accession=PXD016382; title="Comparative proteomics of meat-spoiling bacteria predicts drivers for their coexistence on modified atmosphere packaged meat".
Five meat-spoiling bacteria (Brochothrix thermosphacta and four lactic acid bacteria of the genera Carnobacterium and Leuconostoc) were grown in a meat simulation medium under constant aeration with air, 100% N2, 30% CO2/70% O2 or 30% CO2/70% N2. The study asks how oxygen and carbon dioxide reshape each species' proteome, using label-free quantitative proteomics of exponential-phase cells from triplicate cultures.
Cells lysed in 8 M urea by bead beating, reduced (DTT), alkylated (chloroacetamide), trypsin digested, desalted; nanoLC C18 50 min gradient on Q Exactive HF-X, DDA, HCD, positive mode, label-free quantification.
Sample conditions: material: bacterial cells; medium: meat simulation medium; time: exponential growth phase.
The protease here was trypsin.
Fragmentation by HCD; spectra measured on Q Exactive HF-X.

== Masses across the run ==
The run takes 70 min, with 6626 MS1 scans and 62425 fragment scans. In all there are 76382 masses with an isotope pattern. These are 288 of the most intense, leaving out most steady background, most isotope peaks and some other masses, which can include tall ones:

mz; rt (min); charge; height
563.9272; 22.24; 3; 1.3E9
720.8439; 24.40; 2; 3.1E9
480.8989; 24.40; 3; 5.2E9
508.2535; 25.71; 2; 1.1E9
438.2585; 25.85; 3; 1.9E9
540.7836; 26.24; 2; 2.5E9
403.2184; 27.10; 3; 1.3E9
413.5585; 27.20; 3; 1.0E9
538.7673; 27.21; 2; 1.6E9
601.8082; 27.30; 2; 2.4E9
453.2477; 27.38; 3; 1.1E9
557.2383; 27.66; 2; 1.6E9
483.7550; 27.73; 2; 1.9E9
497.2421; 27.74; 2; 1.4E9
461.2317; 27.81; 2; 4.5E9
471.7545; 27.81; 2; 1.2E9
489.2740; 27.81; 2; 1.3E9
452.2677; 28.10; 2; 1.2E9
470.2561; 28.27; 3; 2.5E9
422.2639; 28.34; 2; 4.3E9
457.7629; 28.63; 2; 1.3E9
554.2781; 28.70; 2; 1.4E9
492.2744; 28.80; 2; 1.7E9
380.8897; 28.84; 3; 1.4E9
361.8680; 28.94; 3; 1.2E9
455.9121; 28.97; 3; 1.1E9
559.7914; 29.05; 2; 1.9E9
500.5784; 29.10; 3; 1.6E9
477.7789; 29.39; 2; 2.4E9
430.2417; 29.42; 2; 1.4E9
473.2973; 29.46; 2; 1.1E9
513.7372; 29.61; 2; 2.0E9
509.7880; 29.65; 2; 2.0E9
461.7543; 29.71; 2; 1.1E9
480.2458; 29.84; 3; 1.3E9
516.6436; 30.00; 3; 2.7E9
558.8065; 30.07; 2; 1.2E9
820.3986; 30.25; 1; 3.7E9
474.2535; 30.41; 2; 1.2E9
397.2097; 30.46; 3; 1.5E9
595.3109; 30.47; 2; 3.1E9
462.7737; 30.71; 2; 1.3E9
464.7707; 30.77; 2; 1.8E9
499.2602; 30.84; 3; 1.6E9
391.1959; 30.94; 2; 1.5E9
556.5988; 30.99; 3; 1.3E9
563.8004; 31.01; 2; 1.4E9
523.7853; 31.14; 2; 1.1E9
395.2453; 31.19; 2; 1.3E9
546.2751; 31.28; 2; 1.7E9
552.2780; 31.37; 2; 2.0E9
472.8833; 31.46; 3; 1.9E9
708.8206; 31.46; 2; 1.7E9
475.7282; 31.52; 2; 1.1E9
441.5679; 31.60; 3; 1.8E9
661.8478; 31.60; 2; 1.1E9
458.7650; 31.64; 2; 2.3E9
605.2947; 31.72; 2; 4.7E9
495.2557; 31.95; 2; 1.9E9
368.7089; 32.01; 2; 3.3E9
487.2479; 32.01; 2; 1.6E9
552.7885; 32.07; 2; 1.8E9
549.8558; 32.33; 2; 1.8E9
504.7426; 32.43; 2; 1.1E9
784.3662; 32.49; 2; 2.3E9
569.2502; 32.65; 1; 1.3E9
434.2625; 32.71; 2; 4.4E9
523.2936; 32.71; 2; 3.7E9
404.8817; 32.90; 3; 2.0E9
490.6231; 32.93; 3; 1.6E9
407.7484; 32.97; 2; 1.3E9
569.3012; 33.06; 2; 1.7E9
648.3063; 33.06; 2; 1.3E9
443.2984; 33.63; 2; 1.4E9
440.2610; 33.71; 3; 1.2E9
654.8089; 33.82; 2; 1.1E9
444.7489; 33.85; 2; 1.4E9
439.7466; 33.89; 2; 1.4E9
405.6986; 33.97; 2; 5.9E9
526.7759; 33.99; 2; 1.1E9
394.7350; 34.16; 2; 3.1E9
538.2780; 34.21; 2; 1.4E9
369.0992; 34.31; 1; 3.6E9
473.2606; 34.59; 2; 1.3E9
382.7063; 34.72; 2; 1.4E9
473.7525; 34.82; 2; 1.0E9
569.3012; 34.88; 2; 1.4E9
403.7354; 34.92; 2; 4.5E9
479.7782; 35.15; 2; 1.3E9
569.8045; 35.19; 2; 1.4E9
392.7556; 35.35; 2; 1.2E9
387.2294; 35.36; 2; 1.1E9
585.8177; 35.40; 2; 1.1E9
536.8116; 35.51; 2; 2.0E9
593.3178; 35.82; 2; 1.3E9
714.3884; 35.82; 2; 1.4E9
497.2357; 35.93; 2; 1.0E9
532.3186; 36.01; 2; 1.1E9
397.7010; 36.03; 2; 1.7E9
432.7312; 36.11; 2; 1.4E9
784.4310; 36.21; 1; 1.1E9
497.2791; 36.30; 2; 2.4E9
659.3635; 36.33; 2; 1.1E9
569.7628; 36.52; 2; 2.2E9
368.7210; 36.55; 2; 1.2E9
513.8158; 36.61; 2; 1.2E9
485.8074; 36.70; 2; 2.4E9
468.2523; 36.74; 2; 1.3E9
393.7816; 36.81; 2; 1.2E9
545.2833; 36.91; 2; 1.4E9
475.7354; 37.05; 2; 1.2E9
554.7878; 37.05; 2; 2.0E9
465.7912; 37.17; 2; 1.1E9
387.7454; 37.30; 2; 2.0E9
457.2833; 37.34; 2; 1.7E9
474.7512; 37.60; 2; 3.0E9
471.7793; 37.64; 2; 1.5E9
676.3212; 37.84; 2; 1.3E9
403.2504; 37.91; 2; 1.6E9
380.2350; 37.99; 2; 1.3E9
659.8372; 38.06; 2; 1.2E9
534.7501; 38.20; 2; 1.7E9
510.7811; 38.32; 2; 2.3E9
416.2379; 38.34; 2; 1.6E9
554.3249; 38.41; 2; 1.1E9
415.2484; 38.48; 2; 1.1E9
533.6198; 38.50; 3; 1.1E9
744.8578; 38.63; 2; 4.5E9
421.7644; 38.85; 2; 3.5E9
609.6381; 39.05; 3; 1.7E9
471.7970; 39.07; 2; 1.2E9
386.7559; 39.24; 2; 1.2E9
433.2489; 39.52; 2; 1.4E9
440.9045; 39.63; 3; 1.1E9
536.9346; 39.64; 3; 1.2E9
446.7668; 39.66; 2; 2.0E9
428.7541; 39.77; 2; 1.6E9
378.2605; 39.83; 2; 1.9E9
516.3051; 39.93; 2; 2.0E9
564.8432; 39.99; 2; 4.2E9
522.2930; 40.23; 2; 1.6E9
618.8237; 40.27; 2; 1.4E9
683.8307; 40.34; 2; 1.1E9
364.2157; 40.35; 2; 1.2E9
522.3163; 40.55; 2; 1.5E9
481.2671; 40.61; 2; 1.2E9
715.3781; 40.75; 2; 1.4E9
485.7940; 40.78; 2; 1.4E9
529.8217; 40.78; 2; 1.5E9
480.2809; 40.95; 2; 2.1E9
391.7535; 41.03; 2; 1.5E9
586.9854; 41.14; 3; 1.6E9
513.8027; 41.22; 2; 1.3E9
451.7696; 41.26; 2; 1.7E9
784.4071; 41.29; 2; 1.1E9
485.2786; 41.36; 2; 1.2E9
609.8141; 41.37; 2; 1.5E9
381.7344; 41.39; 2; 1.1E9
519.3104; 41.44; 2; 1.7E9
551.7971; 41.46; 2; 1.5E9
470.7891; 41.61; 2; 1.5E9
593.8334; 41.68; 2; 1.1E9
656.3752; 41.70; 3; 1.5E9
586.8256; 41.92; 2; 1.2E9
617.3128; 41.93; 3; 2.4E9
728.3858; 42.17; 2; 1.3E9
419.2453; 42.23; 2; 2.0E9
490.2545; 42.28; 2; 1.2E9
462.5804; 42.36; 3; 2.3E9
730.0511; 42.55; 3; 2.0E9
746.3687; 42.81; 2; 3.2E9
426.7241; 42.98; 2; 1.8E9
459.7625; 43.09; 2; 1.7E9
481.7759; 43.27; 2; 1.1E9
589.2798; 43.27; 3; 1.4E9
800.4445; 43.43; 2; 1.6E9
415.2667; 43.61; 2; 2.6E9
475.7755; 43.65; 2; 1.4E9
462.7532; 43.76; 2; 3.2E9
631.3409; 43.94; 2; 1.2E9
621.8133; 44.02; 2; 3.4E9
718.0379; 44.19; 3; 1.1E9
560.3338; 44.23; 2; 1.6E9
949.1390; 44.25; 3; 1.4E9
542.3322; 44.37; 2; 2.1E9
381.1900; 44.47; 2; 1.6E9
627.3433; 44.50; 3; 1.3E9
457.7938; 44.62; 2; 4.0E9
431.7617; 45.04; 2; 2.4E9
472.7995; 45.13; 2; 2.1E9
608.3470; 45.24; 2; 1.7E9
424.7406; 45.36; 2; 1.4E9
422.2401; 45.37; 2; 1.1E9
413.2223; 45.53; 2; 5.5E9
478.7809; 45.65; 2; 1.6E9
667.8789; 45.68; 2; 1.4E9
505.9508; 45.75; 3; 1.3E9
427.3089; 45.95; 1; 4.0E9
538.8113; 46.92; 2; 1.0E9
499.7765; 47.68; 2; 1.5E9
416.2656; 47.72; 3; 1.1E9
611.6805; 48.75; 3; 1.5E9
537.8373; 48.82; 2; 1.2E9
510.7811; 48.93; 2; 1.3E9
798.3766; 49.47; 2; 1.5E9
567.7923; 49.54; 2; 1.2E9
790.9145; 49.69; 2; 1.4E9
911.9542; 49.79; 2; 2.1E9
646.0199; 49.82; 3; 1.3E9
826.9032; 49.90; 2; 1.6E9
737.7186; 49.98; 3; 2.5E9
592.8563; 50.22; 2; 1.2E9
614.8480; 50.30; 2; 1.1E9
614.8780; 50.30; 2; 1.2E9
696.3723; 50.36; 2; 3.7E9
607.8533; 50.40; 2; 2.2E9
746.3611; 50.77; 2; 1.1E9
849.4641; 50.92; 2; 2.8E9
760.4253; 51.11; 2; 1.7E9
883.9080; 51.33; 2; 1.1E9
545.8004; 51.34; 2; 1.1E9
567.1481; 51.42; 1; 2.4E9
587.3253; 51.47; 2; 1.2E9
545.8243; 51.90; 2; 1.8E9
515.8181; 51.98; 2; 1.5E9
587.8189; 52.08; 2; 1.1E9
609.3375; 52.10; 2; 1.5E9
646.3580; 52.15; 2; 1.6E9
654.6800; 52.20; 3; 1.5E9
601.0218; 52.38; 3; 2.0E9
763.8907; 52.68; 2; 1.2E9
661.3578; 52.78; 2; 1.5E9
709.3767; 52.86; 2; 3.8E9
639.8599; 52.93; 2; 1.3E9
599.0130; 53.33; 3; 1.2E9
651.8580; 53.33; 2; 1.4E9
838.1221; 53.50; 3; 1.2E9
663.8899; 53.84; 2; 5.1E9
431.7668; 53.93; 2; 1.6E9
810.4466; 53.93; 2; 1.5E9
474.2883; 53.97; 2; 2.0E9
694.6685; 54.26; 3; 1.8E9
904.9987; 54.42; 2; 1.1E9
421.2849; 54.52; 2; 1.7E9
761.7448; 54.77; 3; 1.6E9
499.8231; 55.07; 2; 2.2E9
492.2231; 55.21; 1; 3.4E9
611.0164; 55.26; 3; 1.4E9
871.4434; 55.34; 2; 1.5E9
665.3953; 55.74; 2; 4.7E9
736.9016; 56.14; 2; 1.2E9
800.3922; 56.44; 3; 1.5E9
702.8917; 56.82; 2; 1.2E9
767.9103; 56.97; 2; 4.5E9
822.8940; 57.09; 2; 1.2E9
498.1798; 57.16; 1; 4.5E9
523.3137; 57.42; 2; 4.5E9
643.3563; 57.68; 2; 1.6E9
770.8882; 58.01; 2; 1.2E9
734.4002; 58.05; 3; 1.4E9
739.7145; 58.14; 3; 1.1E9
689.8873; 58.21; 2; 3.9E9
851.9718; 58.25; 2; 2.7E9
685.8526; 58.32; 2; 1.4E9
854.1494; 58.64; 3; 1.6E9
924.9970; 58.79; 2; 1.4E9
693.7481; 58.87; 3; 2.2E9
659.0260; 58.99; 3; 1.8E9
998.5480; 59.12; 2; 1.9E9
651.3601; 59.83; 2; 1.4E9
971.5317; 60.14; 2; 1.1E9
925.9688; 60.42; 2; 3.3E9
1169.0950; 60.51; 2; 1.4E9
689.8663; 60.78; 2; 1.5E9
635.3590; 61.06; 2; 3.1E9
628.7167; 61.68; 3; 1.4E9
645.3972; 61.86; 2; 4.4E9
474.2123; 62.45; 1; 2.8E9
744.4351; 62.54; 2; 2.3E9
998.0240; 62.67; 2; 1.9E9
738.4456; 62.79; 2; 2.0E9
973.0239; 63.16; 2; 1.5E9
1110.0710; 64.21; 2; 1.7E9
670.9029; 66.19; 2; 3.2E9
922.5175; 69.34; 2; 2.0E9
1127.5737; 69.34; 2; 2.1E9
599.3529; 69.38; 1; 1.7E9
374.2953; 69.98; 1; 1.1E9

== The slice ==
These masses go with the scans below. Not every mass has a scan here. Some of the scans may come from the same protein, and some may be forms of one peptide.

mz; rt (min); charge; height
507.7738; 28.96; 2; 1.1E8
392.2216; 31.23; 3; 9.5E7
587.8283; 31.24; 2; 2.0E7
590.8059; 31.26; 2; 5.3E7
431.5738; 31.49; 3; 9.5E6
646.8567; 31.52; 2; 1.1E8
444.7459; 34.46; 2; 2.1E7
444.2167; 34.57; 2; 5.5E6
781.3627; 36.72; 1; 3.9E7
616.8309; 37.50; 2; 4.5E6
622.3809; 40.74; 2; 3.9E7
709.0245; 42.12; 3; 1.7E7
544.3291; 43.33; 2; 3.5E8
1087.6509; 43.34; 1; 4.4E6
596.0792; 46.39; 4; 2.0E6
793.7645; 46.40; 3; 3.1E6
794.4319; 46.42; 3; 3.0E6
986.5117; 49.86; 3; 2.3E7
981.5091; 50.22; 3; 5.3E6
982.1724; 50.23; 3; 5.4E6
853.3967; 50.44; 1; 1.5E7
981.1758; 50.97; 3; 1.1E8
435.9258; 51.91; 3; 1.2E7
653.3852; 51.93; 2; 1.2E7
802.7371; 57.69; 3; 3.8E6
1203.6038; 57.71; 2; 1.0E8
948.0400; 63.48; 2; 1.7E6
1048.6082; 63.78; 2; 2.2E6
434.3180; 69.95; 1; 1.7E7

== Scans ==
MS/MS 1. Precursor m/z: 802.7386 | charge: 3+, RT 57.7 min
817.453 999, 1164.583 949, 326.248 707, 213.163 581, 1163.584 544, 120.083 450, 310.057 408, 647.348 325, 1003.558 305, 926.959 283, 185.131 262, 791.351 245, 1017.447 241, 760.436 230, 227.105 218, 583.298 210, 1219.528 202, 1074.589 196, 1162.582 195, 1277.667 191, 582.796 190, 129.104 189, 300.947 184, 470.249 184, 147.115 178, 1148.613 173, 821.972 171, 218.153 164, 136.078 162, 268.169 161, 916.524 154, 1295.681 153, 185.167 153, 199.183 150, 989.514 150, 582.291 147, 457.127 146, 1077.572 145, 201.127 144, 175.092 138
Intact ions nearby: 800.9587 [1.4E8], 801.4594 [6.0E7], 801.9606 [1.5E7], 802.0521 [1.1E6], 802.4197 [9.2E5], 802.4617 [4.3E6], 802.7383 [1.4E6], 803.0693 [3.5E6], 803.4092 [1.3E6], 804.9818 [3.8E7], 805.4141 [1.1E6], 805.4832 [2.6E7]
Assigned peaks: y1 147.12 | y2 218.15 | y6 647.35 | y7 760.44 | y8 817.45 | y9 916.52 | y10 1003.56 | y11 1074.59 | b5 470.25 | b11 1219.53 | y1-H2O 129.10 | y2-NH3 201.13 | a2 175.09 | internal PAV 268.17 | imm F 120.08
Proposed sequence: AMPAVC[+57.0215]FTDPELASVGLTQAEAK
Match probability: 0.90
Protein: Dihydrolipoyl dehydrogenase (lpdA, A0AAW9K3A7)

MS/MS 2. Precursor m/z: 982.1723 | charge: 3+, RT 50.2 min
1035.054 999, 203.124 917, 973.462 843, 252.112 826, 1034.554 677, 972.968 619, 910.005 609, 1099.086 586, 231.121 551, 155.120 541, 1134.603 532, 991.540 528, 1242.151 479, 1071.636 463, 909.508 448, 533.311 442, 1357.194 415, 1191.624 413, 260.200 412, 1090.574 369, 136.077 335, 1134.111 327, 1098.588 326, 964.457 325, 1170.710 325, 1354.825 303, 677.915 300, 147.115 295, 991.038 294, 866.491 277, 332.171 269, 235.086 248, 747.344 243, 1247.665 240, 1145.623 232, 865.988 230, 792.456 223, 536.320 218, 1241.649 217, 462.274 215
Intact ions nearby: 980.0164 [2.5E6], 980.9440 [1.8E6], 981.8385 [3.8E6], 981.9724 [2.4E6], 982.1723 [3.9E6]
Assigned peaks: y1 147.12 | y2 260.20 | y10 1071.64 | y10(2+) 536.32 | y11 1170.71 | y13 1354.83 | y13(2+) 677.92 | imm Y 136.08
Proposed sequence: VM[+15.9949]TETSAQSYTFNNAIVATGSRPIEIK
Match probability: 0.60
Protein: a variant or close relative of Dihydrolipoyl dehydrogenase (lpdA, A0AAW9K3A7), if the peptide is right

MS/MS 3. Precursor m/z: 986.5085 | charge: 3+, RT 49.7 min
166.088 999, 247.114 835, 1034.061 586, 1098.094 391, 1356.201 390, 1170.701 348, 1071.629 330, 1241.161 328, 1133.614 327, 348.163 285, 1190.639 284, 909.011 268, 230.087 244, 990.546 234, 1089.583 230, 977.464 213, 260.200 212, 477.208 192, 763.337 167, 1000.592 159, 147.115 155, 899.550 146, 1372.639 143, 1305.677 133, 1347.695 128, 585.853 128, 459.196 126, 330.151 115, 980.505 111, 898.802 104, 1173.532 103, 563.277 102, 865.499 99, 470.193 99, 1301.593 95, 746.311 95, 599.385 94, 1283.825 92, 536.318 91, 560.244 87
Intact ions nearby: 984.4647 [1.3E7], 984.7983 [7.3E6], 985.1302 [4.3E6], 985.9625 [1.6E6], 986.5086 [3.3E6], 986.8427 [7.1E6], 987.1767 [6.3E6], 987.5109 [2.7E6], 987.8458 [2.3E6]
Assigned peaks: y1 147.12 | y2 260.20 | y5 599.39 | y8 899.55 | y9 1000.59 | y10 1071.63 | y10(2+) 536.32 | y11 1170.70 | y11(2+) 585.85 | y16(2+) 865.50 | y17(2+) 909.01 | y18(2+) 990.55 | y19(2+) 1034.06 | y20(2+) 1098.09 | y21(2+) 1133.61 | y22(2+) 1190.64 | y23(2+) 1241.16 | y24(2+) 1305.68 | y25(2+) 1356.20 | b2 247.11 | b3 348.16 | b4 477.21 | b7 763.34 | y20-NH3(2+) 1089.58 | y25-NH3(2+) 1347.70 | b3-H2O 330.15 | b4-H2O 459.20 | b5-H2O 560.24 | b7-NH3 746.31 | precursor-H2O(3+) 980.51
Proposed sequence: VM[+15.9949]TETNAQSYSFNNAIVATGSRPIEIK
Match probability: 0.99
Protein: Dihydrolipoyl dehydrogenase (lpdA, A0AAW9K3A7)

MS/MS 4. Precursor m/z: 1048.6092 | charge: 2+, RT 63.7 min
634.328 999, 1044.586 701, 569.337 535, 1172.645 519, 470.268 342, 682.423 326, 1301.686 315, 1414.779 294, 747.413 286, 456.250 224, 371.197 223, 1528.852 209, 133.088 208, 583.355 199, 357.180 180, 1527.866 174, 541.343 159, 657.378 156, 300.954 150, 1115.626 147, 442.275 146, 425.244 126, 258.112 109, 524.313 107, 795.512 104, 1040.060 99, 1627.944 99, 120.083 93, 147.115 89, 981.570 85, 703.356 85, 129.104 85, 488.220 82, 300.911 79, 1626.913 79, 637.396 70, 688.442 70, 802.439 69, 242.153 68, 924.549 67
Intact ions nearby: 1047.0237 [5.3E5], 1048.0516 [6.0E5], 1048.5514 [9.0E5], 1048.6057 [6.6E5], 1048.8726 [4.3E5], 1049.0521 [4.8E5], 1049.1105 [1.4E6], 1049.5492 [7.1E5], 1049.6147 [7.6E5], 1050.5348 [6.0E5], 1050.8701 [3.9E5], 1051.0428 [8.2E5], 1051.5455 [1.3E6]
Assigned peaks: y1 147.12 | y5 634.33 | y6 747.41 | y9 1044.59 | y10 1115.63 | y11 1172.65 | y12 1301.69 | y13 1414.78 | y14 1527.87 | b3 242.15 | b4 371.20 | b5 470.27 | b6 569.34 | b7 682.42 | b8 795.51 | b9 924.55 | b10 981.57 | y1-H2O 129.10 | a5 442.28 | a6 541.34 | internal GAE 258.11 | internal GAEV 357.18 | internal PNFE 488.22 | imm F 120.08
Proposed sequence: LGAEVVILEGAPSILPNFEK
Match probability: 0.90
Protein: Dihydrolipoyl dehydrogenase (lpdA, A0AAW9K3A7)

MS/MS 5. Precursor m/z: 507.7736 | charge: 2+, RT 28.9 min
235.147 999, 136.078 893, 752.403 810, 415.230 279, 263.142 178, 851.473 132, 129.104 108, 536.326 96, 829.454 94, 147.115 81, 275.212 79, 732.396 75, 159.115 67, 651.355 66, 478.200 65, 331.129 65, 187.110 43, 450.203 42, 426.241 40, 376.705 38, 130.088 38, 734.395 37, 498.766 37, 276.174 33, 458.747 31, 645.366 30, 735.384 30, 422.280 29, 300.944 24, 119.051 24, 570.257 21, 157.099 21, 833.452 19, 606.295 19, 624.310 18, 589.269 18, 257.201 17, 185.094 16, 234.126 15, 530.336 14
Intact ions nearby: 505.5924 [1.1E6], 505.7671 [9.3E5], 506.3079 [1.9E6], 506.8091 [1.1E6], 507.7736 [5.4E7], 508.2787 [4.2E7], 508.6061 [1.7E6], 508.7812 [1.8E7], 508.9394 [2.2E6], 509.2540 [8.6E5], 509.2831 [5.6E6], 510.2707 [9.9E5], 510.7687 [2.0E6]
Assigned peaks: y1 147.12 | y2 275.21 | y3 422.28 | y4 536.33 | y5 651.36 | y6 752.40 | y6(2+) 376.71 | y7 851.47 | y7(2+) 426.24 | b2 263.14 | y1-H2O 129.10 | y1-NH3 130.09 | y2-H2O 257.20 | y6-H2O 734.40 | y6-NH3 735.38 | a2 235.15 | precursor-H2O(2+) 498.77 | internal FK 276.17 | internal TDN 331.13 | internal TDNF 478.20 | imm Y 136.08
Proposed sequence: YVTDNFKK
Match probability: 0.99
Protein: Dihydrolipoyl dehydrogenase (lpdA, A0AAW9K3A7)

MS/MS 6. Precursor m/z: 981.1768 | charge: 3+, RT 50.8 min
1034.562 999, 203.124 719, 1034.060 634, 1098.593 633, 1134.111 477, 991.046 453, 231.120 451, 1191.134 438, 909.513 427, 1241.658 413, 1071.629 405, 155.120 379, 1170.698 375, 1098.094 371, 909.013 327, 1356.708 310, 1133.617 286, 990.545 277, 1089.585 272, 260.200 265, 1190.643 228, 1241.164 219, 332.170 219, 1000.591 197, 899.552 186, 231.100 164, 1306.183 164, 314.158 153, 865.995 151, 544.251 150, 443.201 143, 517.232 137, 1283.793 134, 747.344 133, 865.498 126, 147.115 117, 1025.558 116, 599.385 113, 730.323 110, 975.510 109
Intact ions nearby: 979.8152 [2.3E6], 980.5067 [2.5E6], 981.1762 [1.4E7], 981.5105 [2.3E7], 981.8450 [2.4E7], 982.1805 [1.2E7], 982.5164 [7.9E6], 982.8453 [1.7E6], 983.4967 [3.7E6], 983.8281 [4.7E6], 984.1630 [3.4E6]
Compared with scan 3, the neutral mass is about 16.00 Da lighter. The peaks in common include that scan's y16(2+), y17(2+), y18(2+), y19(2+), y20(2+), y21(2+), y22(2+) and y23(2+). Moved by the same mass: that scan's b2 to 231.12, b3 to 332.17, b7 to 747.34.
Assigned peaks: y1 147.12 | y2 260.20 | y5 599.39 | y8 899.55 | y9 1000.59 | y10 1071.63 | y11 1170.70 | y12 1283.79 | y16(2+) 865.50 | y17(2+) 909.01 | y18(2+) 990.55 | y19(2+) 1034.06 | y20(2+) 1098.09 | y21(2+) 1133.62 | y22(2+) 1190.64 | y23(2+) 1241.16 | b2 231.12 | b3 332.17 | b7 747.34 | y19-NH3(2+) 1025.56 | y20-NH3(2+) 1089.59 | b3-H2O 314.16 | b4-H2O 443.20 | b5-H2O 544.25 | b7-NH3 730.32 | a2 203.12 | precursor-NH3(3+) 975.51 | internal TE 231.10 | y16(2+) iso1 866.00 | y17(2+) iso1 909.51 | y18(2+) iso1 991.05 | y19(2+) iso1 1034.56 | y20(2+) iso1 1098.59 | y21(2+) iso1 1134.11 | y23(2+) iso1 1241.66
Proposed sequence: VMTETNAQSYSFNNAIVATGSRPIEIK
Match probability: 0.99
Protein: Dihydrolipoyl dehydrogenase (lpdA, A0AAW9K3A7)

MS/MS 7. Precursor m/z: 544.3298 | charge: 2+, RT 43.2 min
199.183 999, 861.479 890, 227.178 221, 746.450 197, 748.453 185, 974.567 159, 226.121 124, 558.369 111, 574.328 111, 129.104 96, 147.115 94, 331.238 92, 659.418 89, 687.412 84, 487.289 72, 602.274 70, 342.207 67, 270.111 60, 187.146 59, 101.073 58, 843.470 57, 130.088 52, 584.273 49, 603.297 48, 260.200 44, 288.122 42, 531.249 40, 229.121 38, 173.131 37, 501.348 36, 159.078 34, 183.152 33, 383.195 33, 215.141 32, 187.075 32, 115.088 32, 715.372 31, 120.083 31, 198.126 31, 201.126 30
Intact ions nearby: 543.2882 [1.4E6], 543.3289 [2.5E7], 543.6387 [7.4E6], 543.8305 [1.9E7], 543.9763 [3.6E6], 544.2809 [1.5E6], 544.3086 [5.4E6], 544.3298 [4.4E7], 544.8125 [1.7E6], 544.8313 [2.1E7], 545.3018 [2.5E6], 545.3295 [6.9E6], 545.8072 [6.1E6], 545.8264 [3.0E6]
Assigned peaks: y1 147.12 | y2 260.20 | y3 331.24 | y5 501.35 | y6 558.37 | y7 659.42 | y8 746.45 | y9 861.48 | y10 974.57 | b2 227.18 | b3 342.21 | y1-H2O 129.10 | y1-NH3 130.09 | y9-H2O 843.47 | a2 199.18 | internal TG 159.08 | internal ID-CO 201.13 | internal ID 229.12
Proposed sequence: IIDSTGGLALK
Match probability: 0.99
Protein: Dihydrolipoyl dehydrogenase (lpdA, A0AAW9K3A7)

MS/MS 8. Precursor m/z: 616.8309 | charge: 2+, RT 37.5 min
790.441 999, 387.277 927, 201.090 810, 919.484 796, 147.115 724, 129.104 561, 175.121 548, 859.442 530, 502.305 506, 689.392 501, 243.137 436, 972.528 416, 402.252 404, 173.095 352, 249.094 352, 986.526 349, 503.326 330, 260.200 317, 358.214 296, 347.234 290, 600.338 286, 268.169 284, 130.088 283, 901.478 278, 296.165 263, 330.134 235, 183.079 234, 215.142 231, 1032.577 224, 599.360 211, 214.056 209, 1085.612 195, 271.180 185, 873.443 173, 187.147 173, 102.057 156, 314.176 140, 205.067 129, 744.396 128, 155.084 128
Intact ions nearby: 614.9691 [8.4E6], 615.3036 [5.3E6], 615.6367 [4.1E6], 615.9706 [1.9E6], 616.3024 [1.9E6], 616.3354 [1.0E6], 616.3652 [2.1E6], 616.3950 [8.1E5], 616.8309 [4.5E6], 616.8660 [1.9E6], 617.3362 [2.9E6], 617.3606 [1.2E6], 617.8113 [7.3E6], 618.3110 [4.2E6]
Assigned peaks: y1 147.12 | y3 347.23 | y5 503.33 | y7 689.39 | y8 790.44 | y9 919.48 | y10 1032.58 | b2 201.09 | b3 314.18 | y1-H2O 129.10 | y1-NH3 130.09 | y6-H2O 600.34 | y9-H2O 901.48 | b2-H2O 183.08 | b3-H2O 296.17 | a1 102.06 | a2 173.10 | internal IE-CO 215.14 | internal IE 243.14
Proposed sequence: EAIETADGVTVK
Match probability: 0.99
Protein: Dihydrolipoyl dehydrogenase (lpdA, A0AAW9K3A7)
Likely co-fragmented peptide: TM[+15.9949]IELDGTPNK/2 at m/z 617.81, with b2 249.09 | y3 358.21 | y7 744.40 | y8 873.44 | y9 986.53

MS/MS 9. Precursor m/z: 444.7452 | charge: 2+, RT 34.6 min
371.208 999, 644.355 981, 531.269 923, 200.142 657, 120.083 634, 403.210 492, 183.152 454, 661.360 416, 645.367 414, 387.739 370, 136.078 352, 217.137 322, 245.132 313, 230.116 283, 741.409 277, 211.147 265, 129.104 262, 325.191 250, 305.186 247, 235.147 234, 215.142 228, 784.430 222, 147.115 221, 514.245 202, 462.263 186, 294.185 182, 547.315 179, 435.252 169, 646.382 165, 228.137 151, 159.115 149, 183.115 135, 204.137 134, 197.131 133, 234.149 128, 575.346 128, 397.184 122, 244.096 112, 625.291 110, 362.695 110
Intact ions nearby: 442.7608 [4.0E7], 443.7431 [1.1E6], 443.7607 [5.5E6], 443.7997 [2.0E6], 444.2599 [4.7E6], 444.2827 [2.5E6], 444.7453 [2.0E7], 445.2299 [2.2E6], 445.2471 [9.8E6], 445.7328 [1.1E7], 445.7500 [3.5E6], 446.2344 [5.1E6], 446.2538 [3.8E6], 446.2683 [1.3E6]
Assigned peaks: y4 403.21 | y5 531.27 | y6 644.36 | y7 741.41 | y7(2+) 371.21 | b2 245.13 | y5-NH3 514.25 | y7-NH3(2+) 362.70 | a2 217.14 | internal PL-CO 183.15 | internal PL 211.15 | imm F 120.08
Proposed sequence: FPLQGNGR
Match probability: 0.99
Protein: Dihydrolipoyl dehydrogenase (lpdA, A0AAW9K3A7)

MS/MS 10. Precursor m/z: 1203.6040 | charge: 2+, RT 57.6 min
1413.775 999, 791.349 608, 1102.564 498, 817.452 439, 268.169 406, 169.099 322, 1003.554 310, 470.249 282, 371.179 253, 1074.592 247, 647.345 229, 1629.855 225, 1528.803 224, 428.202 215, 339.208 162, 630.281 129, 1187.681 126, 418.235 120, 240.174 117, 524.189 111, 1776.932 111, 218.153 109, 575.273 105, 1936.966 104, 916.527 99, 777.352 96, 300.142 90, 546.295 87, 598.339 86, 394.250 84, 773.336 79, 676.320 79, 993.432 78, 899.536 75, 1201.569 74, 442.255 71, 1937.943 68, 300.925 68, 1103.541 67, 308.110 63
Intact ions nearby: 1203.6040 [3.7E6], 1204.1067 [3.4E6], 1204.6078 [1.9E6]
Same neutral mass as scan 1, in a different charge state and at about the same time. Shared peaks include scan 1's b5, y2, y6, y8, y9, y10 and y11.
Assigned peaks: y2 218.15 | y4 418.24 | y5 546.30 | y6 647.35 | y8 817.45 | y9 916.53 | y10 1003.55 | y11 1074.59 | y12 1187.68 | y14 1413.78 | y15 1528.80 | y16 1629.86 | y17 1776.93 | y18 1936.97 | y21(2+) 1102.56 | b3 300.14 | b4 371.18 | b5 470.25 | b6 630.28 | b7 777.35 | b9 993.43 | a5 442.26 | internal PA 169.10 | internal PAV 268.17 | internal C[+57.0215]F 308.11 | internal PAVC[+57.0215] 428.20 | internal C[+57.0215]FTD 524.19 | internal PAVC[+57.0215]F 575.27 | internal PAVC[+57.0215]FT 676.32
Proposed sequence: AMPAVC[+57.0215]FTDPELASVGLTQAEAK
Match probability: 0.99
Protein: Dihydrolipoyl dehydrogenase (lpdA, A0AAW9K3A7)

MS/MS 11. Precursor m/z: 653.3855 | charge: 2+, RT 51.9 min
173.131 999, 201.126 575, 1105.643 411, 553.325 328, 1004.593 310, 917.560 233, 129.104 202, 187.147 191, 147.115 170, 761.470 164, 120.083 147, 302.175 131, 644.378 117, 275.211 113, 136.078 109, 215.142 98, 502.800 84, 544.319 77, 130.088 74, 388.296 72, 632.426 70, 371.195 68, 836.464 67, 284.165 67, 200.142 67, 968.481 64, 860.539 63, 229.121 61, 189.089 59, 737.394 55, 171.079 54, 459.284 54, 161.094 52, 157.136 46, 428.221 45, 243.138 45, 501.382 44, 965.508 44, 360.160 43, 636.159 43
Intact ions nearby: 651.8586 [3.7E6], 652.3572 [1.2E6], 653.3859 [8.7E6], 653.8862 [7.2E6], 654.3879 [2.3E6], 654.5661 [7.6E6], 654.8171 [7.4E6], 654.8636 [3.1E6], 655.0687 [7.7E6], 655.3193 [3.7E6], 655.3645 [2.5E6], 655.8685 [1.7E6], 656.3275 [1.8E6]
Assigned peaks: y1 147.12 | y2 275.21 | y3 388.30 | y4 501.38 | y5 632.43 | y6 761.47 | y7 860.54 | y8 917.56 | y8(2+) 459.28 | y9 1004.59 | y9(2+) 502.80 | y10 1105.64 | y10(2+) 553.33 | b2 201.13 | b3 302.18 | y1-H2O 129.10 | y1-NH3 130.09 | y10-H2O(2+) 544.32 | b3-H2O 284.17 | b4-H2O 371.20 | b5-H2O 428.22 | a2 173.13 | precursor-H2O(2+) 644.38 | internal TS-CO 161.09 | internal TS-H2O 171.08 | internal LT-CO 187.15 | internal TS 189.09 | internal LT 215.14 | internal VE 229.12 | internal VEM 360.16
Proposed sequence: SLTSGVEMLLKK
Match probability: 0.99
Protein: Dihydrolipoyl dehydrogenase (lpdA, A0AAW9K3A7)

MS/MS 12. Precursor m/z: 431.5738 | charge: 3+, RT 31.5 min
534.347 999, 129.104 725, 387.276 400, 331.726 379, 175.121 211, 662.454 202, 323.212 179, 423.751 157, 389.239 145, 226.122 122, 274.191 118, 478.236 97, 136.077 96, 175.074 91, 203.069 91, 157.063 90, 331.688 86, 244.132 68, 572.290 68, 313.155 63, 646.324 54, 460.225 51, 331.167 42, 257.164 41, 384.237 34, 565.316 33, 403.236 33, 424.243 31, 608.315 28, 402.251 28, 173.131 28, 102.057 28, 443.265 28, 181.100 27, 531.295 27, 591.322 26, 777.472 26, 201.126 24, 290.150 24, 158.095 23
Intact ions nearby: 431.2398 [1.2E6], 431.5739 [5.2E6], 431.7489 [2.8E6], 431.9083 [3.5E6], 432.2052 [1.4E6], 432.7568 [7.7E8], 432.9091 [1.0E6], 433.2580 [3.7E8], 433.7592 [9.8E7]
Assigned peaks: y6 608.32 | b4 443.27 | y2-NH3 201.13 | b2-NH3 226.12
Proposed sequence: KNVTIETSAMAK
Match probability: 0.60
Protein: Dihydrolipoyl dehydrogenase (lpdA, A0AAW9K3A7), if the peptide is right

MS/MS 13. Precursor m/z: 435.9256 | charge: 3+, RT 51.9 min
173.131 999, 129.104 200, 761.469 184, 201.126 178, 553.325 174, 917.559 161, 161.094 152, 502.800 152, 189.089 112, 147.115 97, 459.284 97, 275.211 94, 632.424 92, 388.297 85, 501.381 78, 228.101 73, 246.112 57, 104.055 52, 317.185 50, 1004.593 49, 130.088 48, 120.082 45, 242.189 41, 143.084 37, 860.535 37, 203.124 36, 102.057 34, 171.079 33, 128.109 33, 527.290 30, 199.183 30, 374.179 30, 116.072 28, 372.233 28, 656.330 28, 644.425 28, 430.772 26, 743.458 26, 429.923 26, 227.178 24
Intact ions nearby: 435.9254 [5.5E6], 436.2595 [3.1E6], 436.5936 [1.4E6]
Same neutral mass as scan 11, at another charge and at about the same time. Recurring here: scan 11's y5, y6, y7, y8, y8(2+), y9, y9(2+) and y10(2+).
Assigned peaks: y1 147.12 | y2 275.21 | y3 388.30 | y4 501.38 | y5 632.42 | y6 761.47 | y7 860.54 | y7(2+) 430.77 | y8 917.56 | y8(2+) 459.28 | y9 1004.59 | y9(2+) 502.80 | y10(2+) 553.33 | b2 201.13 | y1-H2O 129.10 | y1-NH3 130.09 | y6-H2O 743.46 | y6-H2O(2+) 372.23 | b6-H2O 527.29 | b7-H2O 656.33 | a2 173.13 | precursor-H2O(3+) 429.92 | internal TS-CO 161.09 | internal TS-H2O 171.08 | internal TS 189.09 | internal LL-CO 199.18 | internal LL 227.18 | internal TSG-H2O 228.10 | internal LK 242.19 | internal TSG 246.11 | internal EML 374.18 | imm E 102.06 | imm M 104.06
Proposed sequence: SLTSGVEMLLKK
Match probability: 0.99
Protein: Dihydrolipoyl dehydrogenase (lpdA, A0AAW9K3A7)

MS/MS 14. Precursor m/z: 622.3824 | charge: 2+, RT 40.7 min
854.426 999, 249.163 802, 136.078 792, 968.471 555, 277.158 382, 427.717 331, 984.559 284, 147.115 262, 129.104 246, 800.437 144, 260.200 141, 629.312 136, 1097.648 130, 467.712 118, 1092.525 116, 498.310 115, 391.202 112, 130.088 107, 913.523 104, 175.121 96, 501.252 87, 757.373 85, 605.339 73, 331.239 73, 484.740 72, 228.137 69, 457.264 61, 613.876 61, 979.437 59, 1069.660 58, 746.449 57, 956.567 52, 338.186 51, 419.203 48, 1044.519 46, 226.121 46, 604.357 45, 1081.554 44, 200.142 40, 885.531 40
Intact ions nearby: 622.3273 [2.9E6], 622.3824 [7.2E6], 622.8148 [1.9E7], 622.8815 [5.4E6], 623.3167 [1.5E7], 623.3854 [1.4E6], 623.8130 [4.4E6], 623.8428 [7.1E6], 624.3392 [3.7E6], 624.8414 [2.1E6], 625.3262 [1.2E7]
Compared with scan 7, this peptide measures about 156.11 Da heavier. Shared peaks include scan 7's y1, y2, y3 and y8. Shifted by that mass: that scan's b3 to 498.31 (b4 here).
Assigned peaks: y1 147.12 | y2 260.20 | y3 331.24 | y8 746.45 | b4 498.31 | b8 800.44 | b9 913.52 | b9(2+) 457.26 | b10 984.56 | b11 1097.65 | y1-H2O 129.10 | y1-NH3 130.09 | a9 885.53 | a10 956.57 | internal GGL 228.14
Proposed sequence: RIIDSTGGLALK
Match probability: 0.90
Protein: Dihydrolipoyl dehydrogenase (lpdA, A0AAW9K3A7)
Likely co-fragmented peptide: YLNPQQYYR/2 at m/z 622.82, with y1 175.12 | b2 277.16 | y2 338.19 | b3 391.20 | y3 501.25 | y4 629.31 | y5 757.37 | y6 854.43 | y7 968.47 | y8 1081.55

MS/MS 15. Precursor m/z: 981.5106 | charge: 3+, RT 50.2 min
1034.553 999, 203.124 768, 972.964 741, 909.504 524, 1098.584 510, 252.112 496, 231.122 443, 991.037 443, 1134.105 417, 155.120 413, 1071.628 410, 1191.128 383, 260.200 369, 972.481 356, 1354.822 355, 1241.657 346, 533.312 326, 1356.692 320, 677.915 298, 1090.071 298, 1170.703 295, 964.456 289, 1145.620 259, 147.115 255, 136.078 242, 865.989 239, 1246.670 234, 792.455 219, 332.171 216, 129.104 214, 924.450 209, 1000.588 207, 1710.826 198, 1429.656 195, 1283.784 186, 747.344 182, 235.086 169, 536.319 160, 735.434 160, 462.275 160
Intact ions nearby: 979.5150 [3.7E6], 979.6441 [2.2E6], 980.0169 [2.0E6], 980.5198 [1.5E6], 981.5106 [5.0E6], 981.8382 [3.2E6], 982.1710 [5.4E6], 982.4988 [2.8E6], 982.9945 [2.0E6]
Relative to scan 6, the neutral mass is about 1.00 Da heavier. Recurring here: that scan's b3, b7, y1, y2, y9, y10, y11 and y12. Shifted by that mass, divided by the ion's charge: scan 6's y16(2+) to 865.99, y17(2+) to 909.50, y18(2+) to 991.04, y19(2+) to 1034.55, y20(2+) to 1098.58.
Assigned peaks: y1 147.12 | y2 260.20 | y9 1000.59 | y10 1071.63 | y10(2+) 536.32 | y11 1170.70 | y12 1283.78 | y13 1354.82 | y13(2+) 677.92 | y14(2+) 735.43 | y15(2+) 792.46 | y16(2+) 865.99 | y17(2+) 909.50 | y18(2+) 991.04 | y19(2+) 1034.55 | y20(2+) 1098.58 | y21(2+) 1134.11 | y22(2+) 1191.13 | y23(2+) 1241.66 | y25(2+) 1356.69 | b2 231.12 | b3 332.17 | b7 747.34 | y1-H2O 129.10 | y20-NH3(2+) 1090.07 | a2 203.12 | imm Y 136.08
Proposed sequence: VMTETNAQSYSFNN[+0.9840]AIVATGSRPIEIK
Match probability: 0.95
Protein: Dihydrolipoyl dehydrogenase (lpdA, A0AAW9K3A7)

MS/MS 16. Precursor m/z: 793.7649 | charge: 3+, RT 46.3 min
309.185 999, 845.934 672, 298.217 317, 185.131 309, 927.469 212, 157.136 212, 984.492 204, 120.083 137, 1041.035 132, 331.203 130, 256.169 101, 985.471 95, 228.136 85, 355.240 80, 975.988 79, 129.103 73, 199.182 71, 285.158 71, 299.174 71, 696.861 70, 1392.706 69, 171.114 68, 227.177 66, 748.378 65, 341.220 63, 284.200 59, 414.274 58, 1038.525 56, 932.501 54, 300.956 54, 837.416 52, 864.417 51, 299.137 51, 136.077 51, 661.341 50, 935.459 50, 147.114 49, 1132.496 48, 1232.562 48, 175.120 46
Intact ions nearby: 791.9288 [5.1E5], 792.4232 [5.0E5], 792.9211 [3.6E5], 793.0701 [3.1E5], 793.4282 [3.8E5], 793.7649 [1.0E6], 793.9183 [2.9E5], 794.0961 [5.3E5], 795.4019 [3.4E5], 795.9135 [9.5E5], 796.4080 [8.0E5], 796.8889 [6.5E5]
Assigned peaks: y1 147.11 | y3 331.20 | y6 661.34 | b2 171.11 | b3 284.20 | y1-H2O 129.10
Proposed sequence: VAIVEKEHIGGVC[+57.0215]LNVGC[+57.0215]IPSK
Match probability: 0.90
Alternative assignments: AIILNYPSNPTGVTYNREEVK isolated at M+1 - 0.05
More than one peptide fits the precursor and some of the fragments.
Protein: Dihydrolipoyl dehydrogenase (lpdA, A0AAW9K3A7)

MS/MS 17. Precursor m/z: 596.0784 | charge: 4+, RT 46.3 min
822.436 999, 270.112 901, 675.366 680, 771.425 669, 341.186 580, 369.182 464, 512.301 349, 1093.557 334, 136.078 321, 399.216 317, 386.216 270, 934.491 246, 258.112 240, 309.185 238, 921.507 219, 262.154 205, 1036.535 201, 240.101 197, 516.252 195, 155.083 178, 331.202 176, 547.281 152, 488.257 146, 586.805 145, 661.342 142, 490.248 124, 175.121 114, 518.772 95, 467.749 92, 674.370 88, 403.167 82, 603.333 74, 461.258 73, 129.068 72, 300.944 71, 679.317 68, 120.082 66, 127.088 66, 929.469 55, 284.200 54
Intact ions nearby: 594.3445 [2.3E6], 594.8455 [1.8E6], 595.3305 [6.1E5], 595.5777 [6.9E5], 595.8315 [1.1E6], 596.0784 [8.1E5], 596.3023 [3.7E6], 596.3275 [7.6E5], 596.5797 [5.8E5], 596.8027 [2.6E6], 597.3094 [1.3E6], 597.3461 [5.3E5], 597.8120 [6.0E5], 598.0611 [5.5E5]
Assigned peaks: y3 331.20 | y6 661.34 | y17(2+) 934.49 | b3 284.20
Proposed sequence: VAIVEKEHIGGVC[+57.0215]LNVGC[+57.0215]IPSK isolated at M+2
Match probability: 0.55
Protein: Dihydrolipoyl dehydrogenase (lpdA, A0AAW9K3A7), if the peptide is right

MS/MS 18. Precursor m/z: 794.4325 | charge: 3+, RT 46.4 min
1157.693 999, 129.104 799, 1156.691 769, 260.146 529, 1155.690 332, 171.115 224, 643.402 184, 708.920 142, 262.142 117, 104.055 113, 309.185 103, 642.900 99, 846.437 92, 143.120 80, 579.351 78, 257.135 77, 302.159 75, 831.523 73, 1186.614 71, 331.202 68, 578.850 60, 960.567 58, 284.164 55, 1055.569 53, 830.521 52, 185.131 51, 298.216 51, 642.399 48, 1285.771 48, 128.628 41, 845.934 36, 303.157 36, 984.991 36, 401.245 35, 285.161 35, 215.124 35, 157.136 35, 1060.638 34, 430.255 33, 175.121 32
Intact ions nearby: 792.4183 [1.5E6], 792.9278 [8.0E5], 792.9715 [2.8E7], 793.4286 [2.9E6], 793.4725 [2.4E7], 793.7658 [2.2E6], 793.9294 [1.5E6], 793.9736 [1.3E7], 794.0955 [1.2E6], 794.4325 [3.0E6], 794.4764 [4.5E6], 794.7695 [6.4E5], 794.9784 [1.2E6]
Assigned peaks: none
Proposed sequence: no reliable match

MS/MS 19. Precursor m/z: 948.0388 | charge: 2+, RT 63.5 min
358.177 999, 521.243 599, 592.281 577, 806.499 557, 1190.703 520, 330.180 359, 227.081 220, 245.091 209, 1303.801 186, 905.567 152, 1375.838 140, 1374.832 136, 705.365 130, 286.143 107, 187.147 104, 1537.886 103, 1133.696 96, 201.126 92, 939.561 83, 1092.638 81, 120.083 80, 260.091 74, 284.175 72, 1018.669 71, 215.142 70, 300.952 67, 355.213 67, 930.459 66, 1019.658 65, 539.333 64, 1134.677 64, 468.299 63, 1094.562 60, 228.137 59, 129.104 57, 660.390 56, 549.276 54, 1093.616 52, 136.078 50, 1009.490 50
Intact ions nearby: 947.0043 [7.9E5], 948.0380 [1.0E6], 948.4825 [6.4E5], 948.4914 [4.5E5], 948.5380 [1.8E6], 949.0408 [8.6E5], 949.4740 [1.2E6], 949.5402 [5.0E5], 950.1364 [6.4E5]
Assigned peaks: y2 284.18 | y3 355.21 | y4 468.30 | y5 539.33 | y8 806.50 | y9 905.57 | y12 1190.70 | y13 1303.80 | y14 1374.83 | y15 1537.89 | b2 245.09 | b3 358.18 | b4 521.24 | b5 592.28 | b6 705.37 | y1-H2O 129.10 | b2-H2O 227.08 | a3 330.18 | internal NI 228.14 | internal IGD 286.14 | imm Y 136.08 | y14 iso1 1375.84
Proposed sequence: [+43.0058]-SNIYAIGDIVPGLALAHK
Match probability: 0.90
Protein: Dihydrolipoyl dehydrogenase (lpdA, A0AAW9K3A7)

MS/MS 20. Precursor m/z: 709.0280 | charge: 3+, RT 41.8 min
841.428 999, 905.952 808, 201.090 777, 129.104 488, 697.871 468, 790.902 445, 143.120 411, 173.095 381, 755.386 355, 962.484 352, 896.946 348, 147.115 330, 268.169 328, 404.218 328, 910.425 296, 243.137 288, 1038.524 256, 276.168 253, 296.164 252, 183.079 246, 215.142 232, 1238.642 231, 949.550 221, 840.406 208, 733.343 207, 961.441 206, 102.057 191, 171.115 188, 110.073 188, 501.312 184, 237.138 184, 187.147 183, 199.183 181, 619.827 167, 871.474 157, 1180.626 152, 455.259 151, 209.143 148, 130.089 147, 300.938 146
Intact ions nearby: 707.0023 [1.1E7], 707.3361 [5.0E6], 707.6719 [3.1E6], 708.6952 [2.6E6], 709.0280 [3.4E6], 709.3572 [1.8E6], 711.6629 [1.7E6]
Assigned peaks: y1 147.12 | y4 404.22 | y8 910.43 | y9 1038.52 | y11 1238.64 | y11(2+) 619.83 | y13(2+) 697.87 | y14(2+) 755.39 | y15(2+) 790.90 | y16(2+) 841.43 | y17(2+) 905.95 | b2 201.09 | y1-H2O 129.10 | y1-NH3 130.09 | y17-H2O(2+) 896.95 | b2-H2O 183.08 | b3-H2O 296.16 | a1 102.06 | a2 173.10 | internal IE-CO 215.14 | internal IE 243.14
Proposed sequence: EAIETADGVTVKYEVDGAEK isolated at M+1
Match probability: 0.99
Protein: Dihydrolipoyl dehydrogenase (lpdA, A0AAW9K3A7)

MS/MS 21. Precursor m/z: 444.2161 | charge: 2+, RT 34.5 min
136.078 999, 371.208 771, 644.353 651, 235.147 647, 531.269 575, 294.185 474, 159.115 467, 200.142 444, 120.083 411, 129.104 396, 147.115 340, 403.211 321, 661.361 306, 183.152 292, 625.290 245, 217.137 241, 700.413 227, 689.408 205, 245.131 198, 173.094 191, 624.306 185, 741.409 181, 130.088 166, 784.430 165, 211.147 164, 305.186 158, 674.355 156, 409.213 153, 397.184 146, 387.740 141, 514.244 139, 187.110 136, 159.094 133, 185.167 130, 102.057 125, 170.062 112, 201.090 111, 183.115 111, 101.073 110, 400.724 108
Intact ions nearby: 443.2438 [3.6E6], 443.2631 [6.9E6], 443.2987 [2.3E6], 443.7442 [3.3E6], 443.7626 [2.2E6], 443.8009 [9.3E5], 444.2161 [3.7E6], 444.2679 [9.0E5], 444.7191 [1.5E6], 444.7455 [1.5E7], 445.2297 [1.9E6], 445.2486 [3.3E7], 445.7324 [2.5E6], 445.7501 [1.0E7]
Against scan 5, the neutral mass is about 127.12 Da lighter. The peaks in common include that scan's y1. Moved by the same mass: scan 5's y4 to 409.21 (y3 here), y6 to 625.29 (y5 here).
Assigned peaks: y1 147.12 | y2 294.19 | y3 409.21 | y5 625.29 | y1-NH3 130.09 | b2-H2O 245.13 | a2 235.15 | imm F 120.08 | imm Y 136.08
Proposed sequence: YVTDN[+0.9840]FK
Match probability: 0.98
Protein: Dihydrolipoyl dehydrogenase (lpdA, A0AAW9K3A7)

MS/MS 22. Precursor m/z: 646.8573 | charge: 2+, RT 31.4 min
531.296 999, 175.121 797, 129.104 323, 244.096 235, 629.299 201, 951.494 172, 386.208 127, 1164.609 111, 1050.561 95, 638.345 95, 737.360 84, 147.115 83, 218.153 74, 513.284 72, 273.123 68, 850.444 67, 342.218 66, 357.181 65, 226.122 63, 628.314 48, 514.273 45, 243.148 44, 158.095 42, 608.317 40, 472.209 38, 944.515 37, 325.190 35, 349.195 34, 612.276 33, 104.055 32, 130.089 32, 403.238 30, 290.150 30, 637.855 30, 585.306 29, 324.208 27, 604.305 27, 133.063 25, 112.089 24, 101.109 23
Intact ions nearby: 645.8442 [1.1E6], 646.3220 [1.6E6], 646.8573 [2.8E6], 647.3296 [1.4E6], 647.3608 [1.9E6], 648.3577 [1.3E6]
Assigned peaks: y1 147.12 | y2 218.15 | y3 349.20 | y6 608.32 | y7 737.36 | y8 850.44 | y9 951.49 | y10 1050.56 | y11 1164.61 | b2 243.15 | b3 342.22 | b9 944.52 | y1-H2O 129.10 | y1-NH3 130.09 | b2-NH3 226.12 | b3-H2O 324.21 | b3-NH3 325.19 | a1 101.11 | precursor-H2O(2+) 637.86 | precursor-NH3(2+) 638.35 | imm M 104.06
Proposed sequence: KNVTIETSAMAK
Match probability: 0.99
Protein: Dihydrolipoyl dehydrogenase (lpdA, A0AAW9K3A7)

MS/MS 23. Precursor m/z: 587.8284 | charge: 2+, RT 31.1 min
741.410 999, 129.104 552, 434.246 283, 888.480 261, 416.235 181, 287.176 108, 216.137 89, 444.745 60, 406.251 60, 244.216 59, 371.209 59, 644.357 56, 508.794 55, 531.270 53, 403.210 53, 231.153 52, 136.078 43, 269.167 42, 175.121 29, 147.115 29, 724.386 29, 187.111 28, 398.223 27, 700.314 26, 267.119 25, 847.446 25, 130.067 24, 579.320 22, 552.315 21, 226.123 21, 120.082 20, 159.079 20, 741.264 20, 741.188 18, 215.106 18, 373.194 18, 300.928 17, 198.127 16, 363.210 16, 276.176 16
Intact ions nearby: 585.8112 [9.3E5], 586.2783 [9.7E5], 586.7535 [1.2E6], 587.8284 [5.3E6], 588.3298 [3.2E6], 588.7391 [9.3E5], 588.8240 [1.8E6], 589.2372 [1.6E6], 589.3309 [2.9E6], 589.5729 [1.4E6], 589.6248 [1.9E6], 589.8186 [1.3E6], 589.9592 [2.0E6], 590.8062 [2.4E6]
Against scan 9, this peptide measures about 286.17 Da heavier. Recurring here: that scan's y4, y5, y6, y7 and y7(2+).
Assigned peaks: y1 175.12 | y4 403.21 | y5 531.27 | y6 644.36 | y7 741.41 | y7(2+) 371.21 | y8 888.48 | y8(2+) 444.75 | y9(2+) 508.79 | b2 159.08 | b3 287.18 | b4 434.25 | y7-NH3 724.39 | b3-H2O 269.17 | b4-H2O 416.24 | a4 406.25 | precursor-NH3(2+) 579.32 | internal SK-H2O 198.13 | internal SK 216.14 | internal KF 276.18 | internal SKF 363.21 | imm F 120.08
Proposed sequence: ASKFPLQGNGR
Match probability: 0.99
Protein: Dihydrolipoyl dehydrogenase (lpdA, A0AAW9K3A7)

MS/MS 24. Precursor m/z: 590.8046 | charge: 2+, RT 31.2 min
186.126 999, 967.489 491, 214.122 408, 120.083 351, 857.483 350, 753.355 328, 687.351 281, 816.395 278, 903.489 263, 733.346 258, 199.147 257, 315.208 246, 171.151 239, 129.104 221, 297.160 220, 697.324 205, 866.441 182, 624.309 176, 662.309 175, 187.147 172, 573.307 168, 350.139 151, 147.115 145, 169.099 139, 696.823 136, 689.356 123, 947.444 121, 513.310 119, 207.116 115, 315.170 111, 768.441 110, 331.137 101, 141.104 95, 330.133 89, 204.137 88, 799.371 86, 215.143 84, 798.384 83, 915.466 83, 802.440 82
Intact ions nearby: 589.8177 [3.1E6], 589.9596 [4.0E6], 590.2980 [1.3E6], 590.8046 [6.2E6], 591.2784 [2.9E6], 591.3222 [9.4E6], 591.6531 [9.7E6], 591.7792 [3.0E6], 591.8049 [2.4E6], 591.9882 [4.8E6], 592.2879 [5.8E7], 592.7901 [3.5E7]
Assigned peaks: y1 147.12 | y6 624.31 | y7 753.36 | y8 866.44 | y9 967.49 | b2 214.12 | b3 315.17 | y1-H2O 129.10 | y7-CH4SO 689.36 | y8-CH4SO 802.44 | y9-CH4SO 903.49 | b3-H2O 297.16 | a2 186.13 | internal TI-CO 187.15 | internal TI 215.14
Proposed sequence: NVTIETSAM[+15.9949]AK
Match probability: 0.99
Protein: Dihydrolipoyl dehydrogenase (lpdA, A0AAW9K3A7)
Likely co-fragmented peptide: KPSTVVSSAVENGSNPAK/3 at m/z 591.32, with y3 315.21 | b5 513.31 | y6 573.31 | y7 687.35 | y8 816.40 | b9 857.48 | y9 915.47

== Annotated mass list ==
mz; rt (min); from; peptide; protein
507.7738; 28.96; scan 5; YVTDNFKK; lpdA
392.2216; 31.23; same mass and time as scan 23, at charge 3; ASKFPLQGNGR; lpdA
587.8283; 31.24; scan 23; ASKFPLQGNGR; lpdA
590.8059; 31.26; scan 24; NVTIETSAM[+15.9949]AK; lpdA
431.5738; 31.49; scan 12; KNVTIETSAMAK (uncertain); lpdA, if the peptide is right
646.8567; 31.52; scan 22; KNVTIETSAMAK; lpdA
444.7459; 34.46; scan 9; FPLQGNGR; lpdA
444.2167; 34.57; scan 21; YVTDN[+0.9840]FK; lpdA
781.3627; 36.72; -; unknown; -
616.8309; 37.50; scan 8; EAIETADGVTVK; lpdA
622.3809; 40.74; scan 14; RIIDSTGGLALK; lpdA
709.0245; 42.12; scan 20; EAIETADGVTVKYEVDGAEK isolated at M+1; lpdA
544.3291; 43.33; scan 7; IIDSTGGLALK; lpdA
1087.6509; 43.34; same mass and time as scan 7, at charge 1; IIDSTGGLALK; lpdA
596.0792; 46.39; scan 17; VAIVEKEHIGGVC[+57.0215]LNVGC[+57.0215]IPSK isolated at M+2 (uncertain); lpdA, if the peptide is right
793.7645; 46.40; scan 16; VAIVEKEHIGGVC[+57.0215]LNVGC[+57.0215]IPSK; lpdA
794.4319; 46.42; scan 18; unknown; -
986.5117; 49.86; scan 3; VM[+15.9949]TETNAQSYSFNNAIVATGSRPIEIK; lpdA
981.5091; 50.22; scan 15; VMTETNAQSYSFNN[+0.9840]AIVATGSRPIEIK; lpdA
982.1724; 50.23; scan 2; VM[+15.9949]TETSAQSYTFNNAIVATGSRPIEIK (uncertain); a variant or close relative of lpdA, if the peptide is right
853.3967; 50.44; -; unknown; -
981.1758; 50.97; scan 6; VMTETNAQSYSFNNAIVATGSRPIEIK; lpdA
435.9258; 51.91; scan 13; SLTSGVEMLLKK; lpdA
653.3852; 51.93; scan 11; SLTSGVEMLLKK; lpdA
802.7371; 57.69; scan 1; AMPAVC[+57.0215]FTDPELASVGLTQAEAK; lpdA
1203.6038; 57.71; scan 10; AMPAVC[+57.0215]FTDPELASVGLTQAEAK; lpdA
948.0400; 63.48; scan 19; [+43.0058]-SNIYAIGDIVPGLALAHK; lpdA
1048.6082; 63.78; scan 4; LGAEVVILEGAPSILPNFEK; lpdA
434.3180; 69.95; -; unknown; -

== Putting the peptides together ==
- Scans 1, 3, 4, 5, 6, 7, 8, 9, 10, 11, 13, 14, 15, 16, 19, 20, 21, 22, 23 and 24: 16 peptides of Dihydrolipoyl dehydrogenase (lpdA, A0AAW9K3A7). These scans cover residues 35-56, 99-110, 130-156, 163-174, 199-218, 223-262, 308-325, 348-370 and 378-388 of its 468 residues. Scans 2, 12 and 17 may belong here too.